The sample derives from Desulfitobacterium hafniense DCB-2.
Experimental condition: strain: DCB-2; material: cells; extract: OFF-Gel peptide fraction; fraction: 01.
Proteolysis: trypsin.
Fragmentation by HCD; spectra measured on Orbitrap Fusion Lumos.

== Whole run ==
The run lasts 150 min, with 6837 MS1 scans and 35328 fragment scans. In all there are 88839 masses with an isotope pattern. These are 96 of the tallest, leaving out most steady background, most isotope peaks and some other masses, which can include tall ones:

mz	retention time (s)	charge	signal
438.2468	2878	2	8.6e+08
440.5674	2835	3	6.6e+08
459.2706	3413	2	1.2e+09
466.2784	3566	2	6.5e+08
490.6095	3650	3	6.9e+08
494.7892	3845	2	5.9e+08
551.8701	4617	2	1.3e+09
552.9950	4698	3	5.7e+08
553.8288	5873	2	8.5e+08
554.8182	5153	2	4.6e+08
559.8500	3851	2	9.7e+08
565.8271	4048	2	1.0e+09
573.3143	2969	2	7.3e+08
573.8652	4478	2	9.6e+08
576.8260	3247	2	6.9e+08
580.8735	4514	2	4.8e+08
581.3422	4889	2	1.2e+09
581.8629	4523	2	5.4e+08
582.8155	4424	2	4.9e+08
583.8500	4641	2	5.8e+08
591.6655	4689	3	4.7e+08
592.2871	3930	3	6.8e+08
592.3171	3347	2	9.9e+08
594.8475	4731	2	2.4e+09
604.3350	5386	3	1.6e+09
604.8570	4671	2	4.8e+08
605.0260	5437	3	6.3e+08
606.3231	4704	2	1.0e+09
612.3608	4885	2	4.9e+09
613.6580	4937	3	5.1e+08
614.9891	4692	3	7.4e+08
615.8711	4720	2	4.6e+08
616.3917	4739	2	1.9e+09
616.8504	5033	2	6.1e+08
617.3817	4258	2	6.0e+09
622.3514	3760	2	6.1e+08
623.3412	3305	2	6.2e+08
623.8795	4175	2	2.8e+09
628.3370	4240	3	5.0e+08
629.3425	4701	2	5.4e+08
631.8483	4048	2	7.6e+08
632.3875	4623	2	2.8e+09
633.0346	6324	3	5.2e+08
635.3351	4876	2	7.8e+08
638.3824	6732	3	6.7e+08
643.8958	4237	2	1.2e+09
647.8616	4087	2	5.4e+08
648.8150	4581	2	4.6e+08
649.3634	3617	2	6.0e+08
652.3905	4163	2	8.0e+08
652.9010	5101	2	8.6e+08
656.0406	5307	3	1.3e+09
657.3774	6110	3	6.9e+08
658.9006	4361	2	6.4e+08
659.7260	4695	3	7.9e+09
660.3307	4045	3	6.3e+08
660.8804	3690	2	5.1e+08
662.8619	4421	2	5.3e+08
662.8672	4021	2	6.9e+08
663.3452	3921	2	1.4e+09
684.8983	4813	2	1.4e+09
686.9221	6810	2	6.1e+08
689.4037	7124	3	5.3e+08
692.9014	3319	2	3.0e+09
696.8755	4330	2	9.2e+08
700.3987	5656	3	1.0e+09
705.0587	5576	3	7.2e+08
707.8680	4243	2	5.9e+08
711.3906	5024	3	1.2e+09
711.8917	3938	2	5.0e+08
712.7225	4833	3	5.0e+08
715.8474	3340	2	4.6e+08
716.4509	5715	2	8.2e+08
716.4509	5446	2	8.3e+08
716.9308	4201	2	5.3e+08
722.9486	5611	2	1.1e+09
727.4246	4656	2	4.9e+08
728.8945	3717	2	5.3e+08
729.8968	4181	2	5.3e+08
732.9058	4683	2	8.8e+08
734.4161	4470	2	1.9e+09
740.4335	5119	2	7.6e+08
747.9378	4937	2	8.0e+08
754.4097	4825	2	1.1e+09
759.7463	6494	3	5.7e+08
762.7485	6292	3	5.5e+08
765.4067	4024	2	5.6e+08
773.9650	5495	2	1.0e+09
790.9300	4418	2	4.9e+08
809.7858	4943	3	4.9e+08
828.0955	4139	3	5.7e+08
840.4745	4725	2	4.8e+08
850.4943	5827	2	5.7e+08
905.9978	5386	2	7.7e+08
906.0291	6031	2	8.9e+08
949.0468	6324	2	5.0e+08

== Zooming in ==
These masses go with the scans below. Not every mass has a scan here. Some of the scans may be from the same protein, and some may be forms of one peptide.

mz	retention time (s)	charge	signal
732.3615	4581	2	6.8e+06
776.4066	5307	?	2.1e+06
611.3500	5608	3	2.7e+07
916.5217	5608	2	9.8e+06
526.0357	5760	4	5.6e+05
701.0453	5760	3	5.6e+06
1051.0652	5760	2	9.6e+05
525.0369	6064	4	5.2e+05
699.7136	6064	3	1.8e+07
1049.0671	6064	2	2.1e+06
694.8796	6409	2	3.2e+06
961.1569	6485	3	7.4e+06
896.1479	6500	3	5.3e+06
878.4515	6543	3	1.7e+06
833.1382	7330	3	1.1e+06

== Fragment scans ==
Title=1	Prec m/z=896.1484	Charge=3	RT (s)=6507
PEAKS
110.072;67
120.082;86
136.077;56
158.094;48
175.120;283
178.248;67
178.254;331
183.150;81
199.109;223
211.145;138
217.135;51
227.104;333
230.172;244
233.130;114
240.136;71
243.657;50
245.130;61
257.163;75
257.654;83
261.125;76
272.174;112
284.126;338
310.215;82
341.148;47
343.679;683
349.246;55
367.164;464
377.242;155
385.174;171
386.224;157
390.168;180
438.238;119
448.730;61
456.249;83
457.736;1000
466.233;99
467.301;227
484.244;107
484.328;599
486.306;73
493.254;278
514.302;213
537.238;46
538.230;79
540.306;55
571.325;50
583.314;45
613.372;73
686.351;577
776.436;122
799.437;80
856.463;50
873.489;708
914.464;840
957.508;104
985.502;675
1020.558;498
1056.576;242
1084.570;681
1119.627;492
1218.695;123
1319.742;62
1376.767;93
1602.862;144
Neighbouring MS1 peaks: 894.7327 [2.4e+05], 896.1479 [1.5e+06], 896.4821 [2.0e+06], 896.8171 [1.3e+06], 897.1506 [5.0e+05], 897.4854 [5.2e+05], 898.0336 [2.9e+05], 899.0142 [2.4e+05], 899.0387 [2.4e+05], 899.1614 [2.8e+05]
Possible sequences:
1) (tmt)-FHGDIDAVPEGTVVFPYEPLVR (confidence 99%)
Protein: Nicotinate phosphoribosyltransferase (Dhaf_0797, B8FWX4)
Annotation: immonium H = 110.072; immonium F = 120.082; immonium Y = 136.077; y_1-NH3 = 158.094; y_1 = 175.120; internal-PL-CO = 183.150; internal-PE-CO = 199.109; internal-PL = 211.145; internal-FP-CO = 217.135; internal-PE = 227.104; whole tag = 230.172; internal-PY-CO = 233.130; internal-FP = 245.130; y_2-NH3 = 257.163; b_2++ = 257.654; internal-PY = 261.125; internal-PEG = 284.126; internal-PLV = 310.215; b_4++ = 343.679; a_1 = 349.246; b_1 = 377.242; internal-PEGT = 385.174; internal-PYE = 390.168; b_6-H2O++ = 448.730; b_6++ = 457.736; y_4-NH3 = 467.301; b_7-H2O++ = 484.244; y_4 = 484.328; a_2 = 486.306; b_7++ = 493.254; b_2 = 514.302; internal-FPYE = 537.238; b_3 = 571.325; internal-PEGTVV = 583.314; y_5 = 613.372; b_4 = 686.351; y_6 = 776.436; b_5 = 799.437; y_7-NH3 = 856.463; y_7 = 873.489; b_6 = 914.464; a_7 = 957.508; b_7 = 985.502; y_8 = 1020.558; a_8 = 1056.576; b_8 = 1084.570; y_9 = 1119.627; y_10 = 1218.695; y_11 = 1319.742; y_12 = 1376.767; y_14 = 1602.862

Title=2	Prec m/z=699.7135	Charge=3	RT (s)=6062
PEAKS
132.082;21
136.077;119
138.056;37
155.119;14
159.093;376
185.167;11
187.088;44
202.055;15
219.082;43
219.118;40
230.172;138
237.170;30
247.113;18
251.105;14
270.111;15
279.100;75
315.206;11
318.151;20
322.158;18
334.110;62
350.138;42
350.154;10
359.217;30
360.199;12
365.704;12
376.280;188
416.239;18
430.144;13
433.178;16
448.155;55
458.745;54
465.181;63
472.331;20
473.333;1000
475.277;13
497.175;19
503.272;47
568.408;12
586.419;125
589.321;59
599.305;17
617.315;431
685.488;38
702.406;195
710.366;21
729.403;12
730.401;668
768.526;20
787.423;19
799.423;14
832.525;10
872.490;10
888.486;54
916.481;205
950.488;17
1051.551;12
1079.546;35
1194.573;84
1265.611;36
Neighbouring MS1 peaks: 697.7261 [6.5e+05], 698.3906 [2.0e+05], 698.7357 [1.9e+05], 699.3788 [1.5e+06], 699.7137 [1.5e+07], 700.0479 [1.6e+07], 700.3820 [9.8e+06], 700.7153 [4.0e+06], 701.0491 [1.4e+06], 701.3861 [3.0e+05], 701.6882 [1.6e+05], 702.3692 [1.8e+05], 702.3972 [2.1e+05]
Possible sequences:
1) (tmt)-EGSNIWYDAM(ox)VIPK(tmt) (confidence 99%)
Protein: Extracellular solute-binding protein family 1 (Dhaf_2583, B8FVA1)
Annotation: immonium Y = 136.077; immonium W = 159.093; internal-AM(ox) = 219.082; internal-M(ox)V-CO = 219.118; whole tag = 230.172; y_2++ = 237.170; internal-M(ox)V = 247.113; internal-YD-CO = 251.105; internal-YD = 279.100; internal-AM(ox)V = 318.151; internal-WY-CO = 322.158; internal-DAM(ox) = 334.110; internal-YDA = 350.138; internal-WY = 350.154; b_1 = 359.217; internal-M(ox)VI = 360.199; y_1 = 376.280; b_2 = 416.239; internal-DAM(ox)V = 433.178; internal-WYD = 465.181; y_2 = 473.333; a_3 = 475.277; internal-YDAM(ox) = 497.175; b_3 = 503.272; y_3-H2O = 568.408; y_3 = 586.419; a_4 = 589.321; b_4-H2O = 599.305; b_4 = 617.315; y_4 = 685.488; a_5 = 702.406; b_5 = 730.401; y_5-CH4SO = 768.526; y_5 = 832.525; a_6 = 888.486; b_6 = 916.481; a_7 = 1051.551; b_7 = 1079.546; b_8 = 1194.573; b_9 = 1265.611

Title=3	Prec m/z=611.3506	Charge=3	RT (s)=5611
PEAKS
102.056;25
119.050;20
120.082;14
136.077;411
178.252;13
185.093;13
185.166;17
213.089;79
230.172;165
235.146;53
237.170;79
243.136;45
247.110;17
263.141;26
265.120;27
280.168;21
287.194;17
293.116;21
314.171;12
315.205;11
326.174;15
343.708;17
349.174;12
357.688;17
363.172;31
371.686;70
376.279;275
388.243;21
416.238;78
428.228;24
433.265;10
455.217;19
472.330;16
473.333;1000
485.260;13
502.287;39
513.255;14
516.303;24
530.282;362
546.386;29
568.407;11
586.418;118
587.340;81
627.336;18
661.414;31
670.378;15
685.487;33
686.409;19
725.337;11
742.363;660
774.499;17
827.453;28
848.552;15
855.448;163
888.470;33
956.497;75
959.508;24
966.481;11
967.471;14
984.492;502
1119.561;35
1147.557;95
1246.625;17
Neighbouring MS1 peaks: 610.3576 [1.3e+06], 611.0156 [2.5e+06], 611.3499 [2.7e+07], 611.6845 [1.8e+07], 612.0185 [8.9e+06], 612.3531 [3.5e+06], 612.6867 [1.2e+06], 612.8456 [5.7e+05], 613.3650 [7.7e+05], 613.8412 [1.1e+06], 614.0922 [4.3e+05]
Possible sequences:
1) (tmt)-GENPDLEYVIPK(tmt) (confidence 99%)
Protein: Extracellular solute-binding protein family 1 (Dhaf_2583, B8FVA1)
Annotation: immonium E = 102.056; immonium Y = 136.077; internal-PD-CO = 185.093; internal-PD = 213.089; whole tag = 230.172; internal-YV-CO = 235.146; y_2++ = 237.170; internal-LE = 243.136; internal-YV = 263.141; internal-EY-CO = 265.120; b_1 = 287.194; internal-EY = 293.116; internal-PDL = 326.174; y_1 = 376.279; a_2 = 388.243; b_2 = 416.238; internal-PDLE = 455.217; y_2 = 473.333; a_3 = 502.287; b_3-NH3 = 513.255; b_3 = 530.282; y_3-H2O = 568.407; y_3 = 586.418; b_4 = 627.336; y_4 = 685.487; b_5-NH3 = 725.337; b_5 = 742.363; a_6 = 827.453; y_5 = 848.552; b_6 = 855.448; a_7 = 956.497; b_7-H2O = 966.481; b_7-NH3 = 967.471; b_7 = 984.492; a_8 = 1119.561; b_8 = 1147.557; b_9 = 1246.625

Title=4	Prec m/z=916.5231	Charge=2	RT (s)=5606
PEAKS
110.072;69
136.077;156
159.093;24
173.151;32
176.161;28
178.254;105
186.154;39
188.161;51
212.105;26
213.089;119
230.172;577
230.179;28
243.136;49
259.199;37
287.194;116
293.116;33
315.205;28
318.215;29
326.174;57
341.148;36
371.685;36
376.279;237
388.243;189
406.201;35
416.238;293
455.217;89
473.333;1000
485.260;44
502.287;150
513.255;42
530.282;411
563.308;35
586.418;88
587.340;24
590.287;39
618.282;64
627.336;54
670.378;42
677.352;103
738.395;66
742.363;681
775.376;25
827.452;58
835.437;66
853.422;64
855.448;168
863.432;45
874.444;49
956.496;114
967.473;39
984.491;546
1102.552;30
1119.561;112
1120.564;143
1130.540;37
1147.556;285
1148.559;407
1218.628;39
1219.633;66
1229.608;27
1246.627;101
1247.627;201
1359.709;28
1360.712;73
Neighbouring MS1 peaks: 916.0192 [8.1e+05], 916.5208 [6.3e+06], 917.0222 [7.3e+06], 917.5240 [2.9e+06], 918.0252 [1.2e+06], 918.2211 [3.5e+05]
Same neutral mass as scan 3, at another charge and at about the same time. The peaks in common include that scan's b_5, b_6, b_7, b_8, b_9, y_1, y_2 and y_3.
Possible sequences:
1) (tmt)-GENPDLEYVIPK(tmt) (confidence 99%)
Protein: Extracellular solute-binding protein family 1 (Dhaf_2583, B8FVA1)
Annotation: immonium Y = 136.077; internal-NP = 212.105; internal-PD = 213.089; whole tag = 230.172; internal-LE = 243.136; a_1 = 259.199; b_1 = 287.194; internal-EY = 293.116; internal-PDL = 326.174; internal-ENP = 341.148; y_1 = 376.279; a_2 = 388.243; internal-LEY = 406.201; b_2 = 416.238; internal-PDLE = 455.217; y_2 = 473.333; a_3 = 502.287; b_3-NH3 = 513.255; b_3 = 530.282; y_3 = 586.418; internal-PDLEY = 618.282; b_4 = 627.336; b_5 = 742.363; a_6 = 827.452; b_6 = 855.448; a_7 = 956.496; b_7-NH3 = 967.473; b_7 = 984.491; a_8 = 1119.561; a_8 13C = 1120.564; b_8-NH3 = 1130.540; b_8 = 1147.556; a_9 = 1218.628; b_9-NH3 = 1229.608; b_9 = 1246.627; b_10 = 1359.709

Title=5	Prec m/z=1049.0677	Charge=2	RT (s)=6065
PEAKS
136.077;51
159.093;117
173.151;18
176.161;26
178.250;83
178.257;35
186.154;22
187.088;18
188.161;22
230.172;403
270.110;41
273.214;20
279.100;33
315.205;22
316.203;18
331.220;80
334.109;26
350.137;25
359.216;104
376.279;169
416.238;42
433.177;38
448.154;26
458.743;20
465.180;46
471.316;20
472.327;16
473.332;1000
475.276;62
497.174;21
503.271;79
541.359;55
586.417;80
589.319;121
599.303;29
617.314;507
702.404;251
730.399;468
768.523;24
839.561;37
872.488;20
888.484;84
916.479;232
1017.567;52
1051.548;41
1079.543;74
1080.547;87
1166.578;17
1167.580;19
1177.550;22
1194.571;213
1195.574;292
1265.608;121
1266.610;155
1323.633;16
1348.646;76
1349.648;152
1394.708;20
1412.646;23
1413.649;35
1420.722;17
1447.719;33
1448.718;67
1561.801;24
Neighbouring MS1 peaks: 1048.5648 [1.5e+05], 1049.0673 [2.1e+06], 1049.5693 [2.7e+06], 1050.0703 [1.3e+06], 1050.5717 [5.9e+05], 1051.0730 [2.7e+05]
The same neutral mass as scan 2, in a different charge state and at about the same time. Shared peaks include that scan's b_5, b_6, b_7, b_8, b_9, y_1, y_2 and y_3.
Possible sequences:
1) (tmt)-EGSNIWYDAM(ox)VIPK(tmt) (confidence 99%)
Protein: Extracellular solute-binding protein family 1 (Dhaf_2583, B8FVA1)
Annotation: immonium Y = 136.077; immonium W = 159.093; whole tag = 230.172; internal-YD = 279.100; a_1 = 331.220; internal-DAM(ox) = 334.109; internal-YDA = 350.137; b_1 = 359.216; y_1 = 376.279; b_2 = 416.238; internal-DAM(ox)V = 433.177; internal-WYD = 465.180; y_2 = 473.332; a_3 = 475.276; internal-YDAM(ox) = 497.174; b_3 = 503.271; y_3 = 586.417; a_4 = 589.319; b_4-H2O = 599.303; b_4 = 617.314; a_5 = 702.404; b_5 = 730.399; y_5-CH4SO = 768.523; y_6-CH4SO = 839.561; a_6 = 888.484; b_6 = 916.479; a_7 = 1051.548; b_7 = 1079.543; b_7 13C = 1080.547; a_8 = 1166.578; a_8 13C = 1167.580; b_8-NH3 = 1177.550; b_8 = 1194.571; b_8 13C = 1195.574; b_9 = 1265.608; b_9 13C = 1266.610; b_10-CH4SO = 1348.646; b_10 = 1412.646; b_10 13C = 1413.649; b_11-CH4SO = 1447.719

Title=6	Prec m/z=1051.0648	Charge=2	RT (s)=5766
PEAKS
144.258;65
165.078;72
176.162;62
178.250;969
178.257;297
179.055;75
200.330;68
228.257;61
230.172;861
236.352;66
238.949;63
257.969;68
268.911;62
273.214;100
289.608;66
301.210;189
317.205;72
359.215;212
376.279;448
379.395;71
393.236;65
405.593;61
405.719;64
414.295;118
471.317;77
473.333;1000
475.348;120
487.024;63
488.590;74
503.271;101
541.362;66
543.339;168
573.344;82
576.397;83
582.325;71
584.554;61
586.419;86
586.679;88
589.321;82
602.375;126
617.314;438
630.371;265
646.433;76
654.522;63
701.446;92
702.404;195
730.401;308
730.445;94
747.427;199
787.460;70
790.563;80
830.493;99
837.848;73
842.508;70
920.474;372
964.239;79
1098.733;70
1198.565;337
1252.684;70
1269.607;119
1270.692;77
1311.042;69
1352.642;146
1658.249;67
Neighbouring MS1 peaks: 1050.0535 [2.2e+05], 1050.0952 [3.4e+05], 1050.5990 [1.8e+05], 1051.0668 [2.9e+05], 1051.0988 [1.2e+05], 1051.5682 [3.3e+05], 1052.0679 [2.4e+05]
Against scan 5, this peptide measures about 3.99 Da heavier. Recurring here: that scan's b_1, b_3, b_4, b_5, y_1, y_2 and y_3. Moved by the same mass: scan 5's b_6 to 920.474, b_8 to 1198.565, b_9 to 1269.607.
Possible sequences:
1) (tmt)-EGSNIW(kyn)YDAM(ox)VIPK(tmt) (confidence 90%)
Protein: Extracellular solute-binding protein family 1 (Dhaf_2583, B8FVA1)
Annotation: whole tag = 230.172; b_1 = 359.215; y_1 = 376.279; y_2 = 473.333; b_3 = 503.271; y_8-H2O++ = 582.325; y_3 = 586.419; a_4 = 589.321; b_4 = 617.314; a_5 = 702.404; b_5 = 730.401; b_6 = 920.474; b_8 = 1198.565; b_9 = 1269.607; b_10-CH4SO = 1352.642

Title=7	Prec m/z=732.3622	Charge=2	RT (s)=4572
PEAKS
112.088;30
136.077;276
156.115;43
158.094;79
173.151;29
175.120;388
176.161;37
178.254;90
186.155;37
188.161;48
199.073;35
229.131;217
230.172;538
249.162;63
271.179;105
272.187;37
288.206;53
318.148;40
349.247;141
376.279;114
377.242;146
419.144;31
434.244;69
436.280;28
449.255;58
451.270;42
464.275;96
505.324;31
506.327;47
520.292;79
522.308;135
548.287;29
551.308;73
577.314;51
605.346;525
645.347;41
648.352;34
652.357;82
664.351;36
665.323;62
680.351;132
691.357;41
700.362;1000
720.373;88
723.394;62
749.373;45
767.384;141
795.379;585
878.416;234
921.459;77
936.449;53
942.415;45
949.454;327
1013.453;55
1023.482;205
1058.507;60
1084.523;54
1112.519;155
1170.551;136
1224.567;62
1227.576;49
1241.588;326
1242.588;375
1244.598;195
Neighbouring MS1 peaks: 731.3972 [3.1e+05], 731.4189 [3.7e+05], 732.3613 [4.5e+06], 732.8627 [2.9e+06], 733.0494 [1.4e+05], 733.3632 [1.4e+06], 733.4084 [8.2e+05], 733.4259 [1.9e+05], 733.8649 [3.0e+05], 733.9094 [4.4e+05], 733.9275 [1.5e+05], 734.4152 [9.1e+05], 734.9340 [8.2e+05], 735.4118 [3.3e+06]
Possible sequences:
1) (tmt)-FSSEDM(ox)AYLR (confidence 99%)
Protein: Nicotinate phosphoribosyltransferase (Dhaf_0797, B8FWX4)
Annotation: immonium R-NH3 = 112.088; immonium Y = 136.077; y_1-NH3 = 158.094; y_1 = 175.120; whole tag = 230.172; y_2-NH3 = 271.179; y_2 = 288.206; a_1 = 349.247; b_1 = 377.242; internal-SSED = 419.144; y_3-NH3 = 434.244; a_2 = 436.280; y_3 = 451.270; b_2 = 464.275; y_4 = 522.308; b_3 = 551.308; y_5-CH4SO = 605.346; a_4 = 652.357; b_4 = 680.351; precursor-CH4SO++ = 700.362; y_6-CH4SO = 720.373; a_5 = 767.384; b_5 = 795.379; b_6-CH4SO = 878.416; y_8-CH4SO = 936.449; b_6 = 942.415; b_7-CH4SO = 949.454; b_7 = 1013.453; y_9-CH4SO = 1023.482; b_8-CH4SO = 1112.519

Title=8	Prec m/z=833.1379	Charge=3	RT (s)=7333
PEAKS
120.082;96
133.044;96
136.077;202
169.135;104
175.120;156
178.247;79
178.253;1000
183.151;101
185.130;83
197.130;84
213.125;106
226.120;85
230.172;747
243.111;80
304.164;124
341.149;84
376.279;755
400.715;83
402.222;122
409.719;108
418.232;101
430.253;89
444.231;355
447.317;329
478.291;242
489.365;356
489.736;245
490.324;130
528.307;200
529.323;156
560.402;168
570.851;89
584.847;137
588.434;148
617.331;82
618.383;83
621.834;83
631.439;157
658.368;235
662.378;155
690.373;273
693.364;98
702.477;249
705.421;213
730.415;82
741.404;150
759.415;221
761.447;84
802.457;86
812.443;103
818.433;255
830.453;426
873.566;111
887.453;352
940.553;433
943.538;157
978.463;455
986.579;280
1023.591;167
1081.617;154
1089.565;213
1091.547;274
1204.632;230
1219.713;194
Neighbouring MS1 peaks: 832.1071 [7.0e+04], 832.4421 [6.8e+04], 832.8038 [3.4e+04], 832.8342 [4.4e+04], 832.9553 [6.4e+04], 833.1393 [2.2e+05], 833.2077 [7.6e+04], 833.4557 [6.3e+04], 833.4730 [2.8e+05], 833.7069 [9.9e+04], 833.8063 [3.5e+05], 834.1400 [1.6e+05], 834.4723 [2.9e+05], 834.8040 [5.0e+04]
Possible sequences:
1) (tmt)-TFPDQC(cam)LLLVDTYNVLK(tmt) (confidence 99%)
Protein: Nicotinate phosphoribosyltransferase (Dhaf_0797, B8FWX4)
Annotation: immonium F = 120.082; immonium C(cam) = 133.044; immonium Y = 136.077; whole tag = 230.172; internal-PDQ = 341.149; y_1 = 376.279; b_2 = 478.291; y_2 = 489.365; y_3 = 588.434; a_4 = 662.378; b_4 = 690.373; y_4 = 702.477; b_5 = 818.433; b_6 = 978.463; y_7 = 1081.617; b_7 = 1091.547; b_8 = 1204.632

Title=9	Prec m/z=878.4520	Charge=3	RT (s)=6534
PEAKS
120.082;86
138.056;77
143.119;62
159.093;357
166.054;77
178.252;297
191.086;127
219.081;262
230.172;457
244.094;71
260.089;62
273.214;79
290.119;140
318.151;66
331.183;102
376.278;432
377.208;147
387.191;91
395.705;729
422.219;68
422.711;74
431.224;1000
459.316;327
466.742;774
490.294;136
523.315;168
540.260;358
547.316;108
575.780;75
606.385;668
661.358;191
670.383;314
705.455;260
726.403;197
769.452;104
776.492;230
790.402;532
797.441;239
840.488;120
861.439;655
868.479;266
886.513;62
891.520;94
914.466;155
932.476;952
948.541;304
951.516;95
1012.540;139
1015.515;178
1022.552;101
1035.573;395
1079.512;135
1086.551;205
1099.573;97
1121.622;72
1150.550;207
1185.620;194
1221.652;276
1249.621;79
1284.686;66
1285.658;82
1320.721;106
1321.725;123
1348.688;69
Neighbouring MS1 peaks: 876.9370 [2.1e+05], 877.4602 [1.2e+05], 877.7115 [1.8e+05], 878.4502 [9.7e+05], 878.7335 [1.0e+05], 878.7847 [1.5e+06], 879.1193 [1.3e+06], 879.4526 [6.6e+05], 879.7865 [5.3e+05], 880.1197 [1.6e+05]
Possible sequences:
1) (tmt)-M(diox)IGNEAAMAVVWSGDAVFM(ox)K(tmt) (confidence 45%)
2) (tmt)-MIGNEAAM(diox)AVVWSGDAVFM(ox)K(tmt) (confidence 40%)
The site of the modification is ambiguous.
Protein: Extracellular solute-binding protein family 1 (Dhaf_2583, B8FVA1)
Annotation under the best match: immonium F = 120.082; immonium W = 159.093; whole tag = 230.172; y_1 = 376.278; y_2-CH4SO = 459.316; y_2 = 523.315; y_3-CH4SO = 606.385; y_3 = 670.383; y_4-CH4SO = 705.455; y_4 = 769.452; y_5-CH4SO = 776.492; y_5 = 840.488; y_6-CH4SO = 891.520; y_7-CH4SO = 948.541; y_7 = 1012.540; y_8-CH4SO = 1035.573; b_8 = 1079.512; y_8 = 1099.573; b_9 = 1150.550; y_9-CH4SO = 1221.652; b_10 = 1249.621; y_9 = 1285.658; y_10-CH4SO = 1320.721; y_10-CH4SO 13C = 1321.725; b_11 = 1348.688

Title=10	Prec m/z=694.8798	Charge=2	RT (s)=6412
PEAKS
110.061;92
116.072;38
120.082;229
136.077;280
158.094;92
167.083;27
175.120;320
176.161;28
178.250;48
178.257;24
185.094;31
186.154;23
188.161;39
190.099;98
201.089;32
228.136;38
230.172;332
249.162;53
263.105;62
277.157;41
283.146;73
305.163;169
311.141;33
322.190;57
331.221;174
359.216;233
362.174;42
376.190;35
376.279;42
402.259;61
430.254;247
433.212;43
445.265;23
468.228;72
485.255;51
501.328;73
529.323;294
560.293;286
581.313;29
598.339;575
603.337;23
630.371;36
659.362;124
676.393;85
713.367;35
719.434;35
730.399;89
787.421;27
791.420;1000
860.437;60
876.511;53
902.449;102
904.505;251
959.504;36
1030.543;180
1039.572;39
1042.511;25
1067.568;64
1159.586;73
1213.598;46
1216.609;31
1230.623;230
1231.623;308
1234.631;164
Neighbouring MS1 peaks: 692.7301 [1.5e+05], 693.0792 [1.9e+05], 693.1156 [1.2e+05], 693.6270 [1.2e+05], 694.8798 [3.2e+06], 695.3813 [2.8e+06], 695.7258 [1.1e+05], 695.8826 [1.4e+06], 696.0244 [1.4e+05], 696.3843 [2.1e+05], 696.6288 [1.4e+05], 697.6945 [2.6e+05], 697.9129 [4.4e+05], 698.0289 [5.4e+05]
Possible sequences:
1) (tmt)-EAVFDLYFR (confidence 99%)
Protein: Nicotinate phosphoribosyltransferase (Dhaf_0797, B8FWX4)
Annotation: immonium F = 120.082; immonium Y = 136.077; y_1-NH3 = 158.094; y_1 = 175.120; whole tag = 230.172; internal-LY-CO = 249.162; internal-FD = 263.105; internal-LY = 277.157; internal-YF-CO = 283.146; y_2-NH3 = 305.163; internal-YF = 311.141; y_2 = 322.190; a_1 = 331.221; b_1 = 359.216; internal-VFD = 362.174; internal-FDL = 376.190; a_2 = 402.259; b_2 = 430.254; internal-AVFD = 433.212; y_3-NH3 = 468.228; y_3 = 485.255; a_3 = 501.328; b_3 = 529.323; y_4-NH3 = 581.313; y_4 = 598.339; b_4 = 676.393; y_5 = 713.367; b_5 = 791.420; y_6 = 860.437; a_6 = 876.511; b_6 = 904.505; y_7 = 959.504; y_8 = 1030.543; a_7 = 1039.572; b_7 = 1067.568

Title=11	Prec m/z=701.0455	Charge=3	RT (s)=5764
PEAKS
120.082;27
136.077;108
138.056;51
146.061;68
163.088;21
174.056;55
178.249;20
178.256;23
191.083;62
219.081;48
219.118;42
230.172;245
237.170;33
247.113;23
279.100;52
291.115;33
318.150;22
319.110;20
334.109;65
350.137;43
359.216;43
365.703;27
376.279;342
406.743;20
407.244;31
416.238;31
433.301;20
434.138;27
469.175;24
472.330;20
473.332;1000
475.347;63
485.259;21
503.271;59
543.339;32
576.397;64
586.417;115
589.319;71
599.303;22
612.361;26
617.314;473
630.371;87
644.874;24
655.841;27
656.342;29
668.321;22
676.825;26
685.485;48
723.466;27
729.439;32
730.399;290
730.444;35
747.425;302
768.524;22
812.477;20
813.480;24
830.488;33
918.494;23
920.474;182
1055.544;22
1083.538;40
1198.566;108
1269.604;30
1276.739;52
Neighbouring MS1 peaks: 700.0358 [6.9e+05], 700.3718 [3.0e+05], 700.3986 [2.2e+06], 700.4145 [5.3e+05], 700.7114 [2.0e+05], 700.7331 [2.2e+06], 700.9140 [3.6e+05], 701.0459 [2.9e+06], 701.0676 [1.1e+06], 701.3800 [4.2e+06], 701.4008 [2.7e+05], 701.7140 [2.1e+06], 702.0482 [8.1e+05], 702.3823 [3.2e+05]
Same neutral mass as scan 6, at another charge and at about the same time. Recurring here: scan 6's b_4, b_5, b_6, b_8, b_9, y_1, y_2 and y_3.
Possible sequences:
1) (tmt)-EGSNIW(kyn)YDAM(ox)VIPK(tmt) (confidence 90%)
Protein: Extracellular solute-binding protein family 1 (Dhaf_2583, B8FVA1)
Annotation: immonium Y = 136.077; internal-AM(ox) = 219.081; internal-M(ox)V-CO = 219.118; whole tag = 230.172; y_2++ = 237.170; internal-M(ox)V = 247.113; internal-YD = 279.100; internal-AM(ox)V = 318.150; internal-DAM(ox) = 334.109; internal-YDA = 350.137; b_1 = 359.216; y_1 = 376.279; b_2 = 416.238; internal-W(kyn)YD = 469.175; y_2 = 473.332; b_3-H2O = 485.259; b_3 = 503.271; y_3 = 586.417; a_4 = 589.319; b_4-H2O = 599.303; b_4 = 617.314; y_4 = 685.485; b_5 = 730.399; y_5-CH4SO = 768.524; b_6 = 920.474; a_7 = 1055.544; b_7 = 1083.538; b_8 = 1198.566; b_9 = 1269.604

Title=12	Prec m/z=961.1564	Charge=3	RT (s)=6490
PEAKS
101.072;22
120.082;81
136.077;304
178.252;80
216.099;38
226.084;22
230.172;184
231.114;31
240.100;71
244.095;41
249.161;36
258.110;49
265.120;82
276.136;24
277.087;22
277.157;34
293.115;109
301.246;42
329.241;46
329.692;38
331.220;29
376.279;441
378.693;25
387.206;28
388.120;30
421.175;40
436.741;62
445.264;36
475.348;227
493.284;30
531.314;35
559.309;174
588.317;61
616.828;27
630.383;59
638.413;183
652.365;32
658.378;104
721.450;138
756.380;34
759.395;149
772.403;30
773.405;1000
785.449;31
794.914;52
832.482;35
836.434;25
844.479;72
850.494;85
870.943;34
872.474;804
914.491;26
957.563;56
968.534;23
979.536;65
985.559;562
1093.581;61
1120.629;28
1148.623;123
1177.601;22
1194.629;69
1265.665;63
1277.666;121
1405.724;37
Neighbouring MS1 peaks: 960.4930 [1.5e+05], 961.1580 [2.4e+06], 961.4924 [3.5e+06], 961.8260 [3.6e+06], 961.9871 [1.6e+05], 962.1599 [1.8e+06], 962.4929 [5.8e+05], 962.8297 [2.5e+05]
Possible sequences:
1) (tmt)-TNNVDVIYEQFATNEEM(ox)YVK(tmt) (confidence 99%)
Protein: Extracellular solute-binding protein family 1 (Dhaf_2583, B8FVA1)
Annotation: immonium Q = 101.072; immonium F = 120.082; immonium Y = 136.077; internal-TN = 216.099; internal-NE-H2O = 226.084; whole tag = 230.172; internal-EQ-H2O = 240.100; internal-NE = 244.095; internal-IY-CO = 249.161; internal-EQ = 258.110; internal-YE-CO = 265.120; internal-QF = 276.136; internal-EM(ox) = 277.087; internal-IY = 277.157; internal-YE = 293.115; b_1 = 331.220; y_1 = 376.279; internal-YEQ = 421.175; b_2 = 445.264; y_2 = 475.348; a_3 = 531.314; b_3 = 559.309; a_4 = 630.383; y_3 = 638.413; b_4 = 658.378; y_4-CH4SO = 721.450; b_5-NH3 = 756.380; b_5 = 773.405; y_4 = 785.449; a_6 = 844.479; y_5-CH4SO = 850.494; b_6 = 872.474; y_5 = 914.491; a_7 = 957.563; b_7-NH3 = 968.534; y_6-CH4SO = 979.536; b_7 = 985.559; y_7-CH4SO = 1093.581; a_8 = 1120.629; b_8 = 1148.623; y_8-CH4SO = 1194.629; y_9-CH4SO = 1265.665; b_9 = 1277.666; b_10 = 1405.724

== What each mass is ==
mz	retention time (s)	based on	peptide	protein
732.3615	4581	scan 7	(tmt)-FSSEDM(ox)AYLR	Nicotinate phosphoribosyltransferase (B8FWX4)
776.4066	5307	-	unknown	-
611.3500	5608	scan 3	(tmt)-GENPDLEYVIPK(tmt)	Extracellular solute-binding protein family 1 (B8FVA1)
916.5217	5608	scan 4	(tmt)-GENPDLEYVIPK(tmt)	Extracellular solute-binding protein family 1 (B8FVA1)
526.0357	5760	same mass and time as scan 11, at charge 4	(tmt)-EGSNIW(kyn)YDAM(ox)VIPK(tmt)	Extracellular solute-binding protein family 1 (B8FVA1)
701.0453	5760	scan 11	(tmt)-EGSNIW(kyn)YDAM(ox)VIPK(tmt)	Extracellular solute-binding protein family 1 (B8FVA1)
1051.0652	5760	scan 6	(tmt)-EGSNIW(kyn)YDAM(ox)VIPK(tmt)	Extracellular solute-binding protein family 1 (B8FVA1)
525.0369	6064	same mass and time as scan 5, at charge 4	(tmt)-EGSNIWYDAM(ox)VIPK(tmt)	Extracellular solute-binding protein family 1 (B8FVA1)
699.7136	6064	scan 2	(tmt)-EGSNIWYDAM(ox)VIPK(tmt)	Extracellular solute-binding protein family 1 (B8FVA1)
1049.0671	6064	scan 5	(tmt)-EGSNIWYDAM(ox)VIPK(tmt)	Extracellular solute-binding protein family 1 (B8FVA1)
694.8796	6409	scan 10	(tmt)-EAVFDLYFR	Nicotinate phosphoribosyltransferase (B8FWX4)
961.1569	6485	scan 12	(tmt)-TNNVDVIYEQFATNEEM(ox)YVK(tmt)	Extracellular solute-binding protein family 1 (B8FVA1)
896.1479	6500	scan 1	(tmt)-FHGDIDAVPEGTVVFPYEPLVR	Nicotinate phosphoribosyltransferase (B8FWX4)
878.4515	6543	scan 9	(tmt)-M(diox)IGNEAAMAVVWSGDAVFM(ox)K(tmt) (site uncertain)	Extracellular solute-binding protein family 1 (B8FVA1)
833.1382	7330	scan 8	(tmt)-TFPDQC(cam)LLLVDTYNVLK(tmt)	Nicotinate phosphoribosyltransferase (B8FWX4)

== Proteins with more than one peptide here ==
- Scans 1, 7, 8 and 10: 4 peptides of Nicotinate phosphoribosyltransferase (Dhaf_0797, B8FWX4). These scans cover residues 28-36, 62-71, 89-110 and 218-234 of its 485 residues.
- Scans 2, 3, 4, 5, 6, 9, 11 and 12: 4 peptides of Extracellular solute-binding protein family 1 (Dhaf_2583, B8FVA1). These scans cover residues 53-72 and 220-265 of its 349 residues.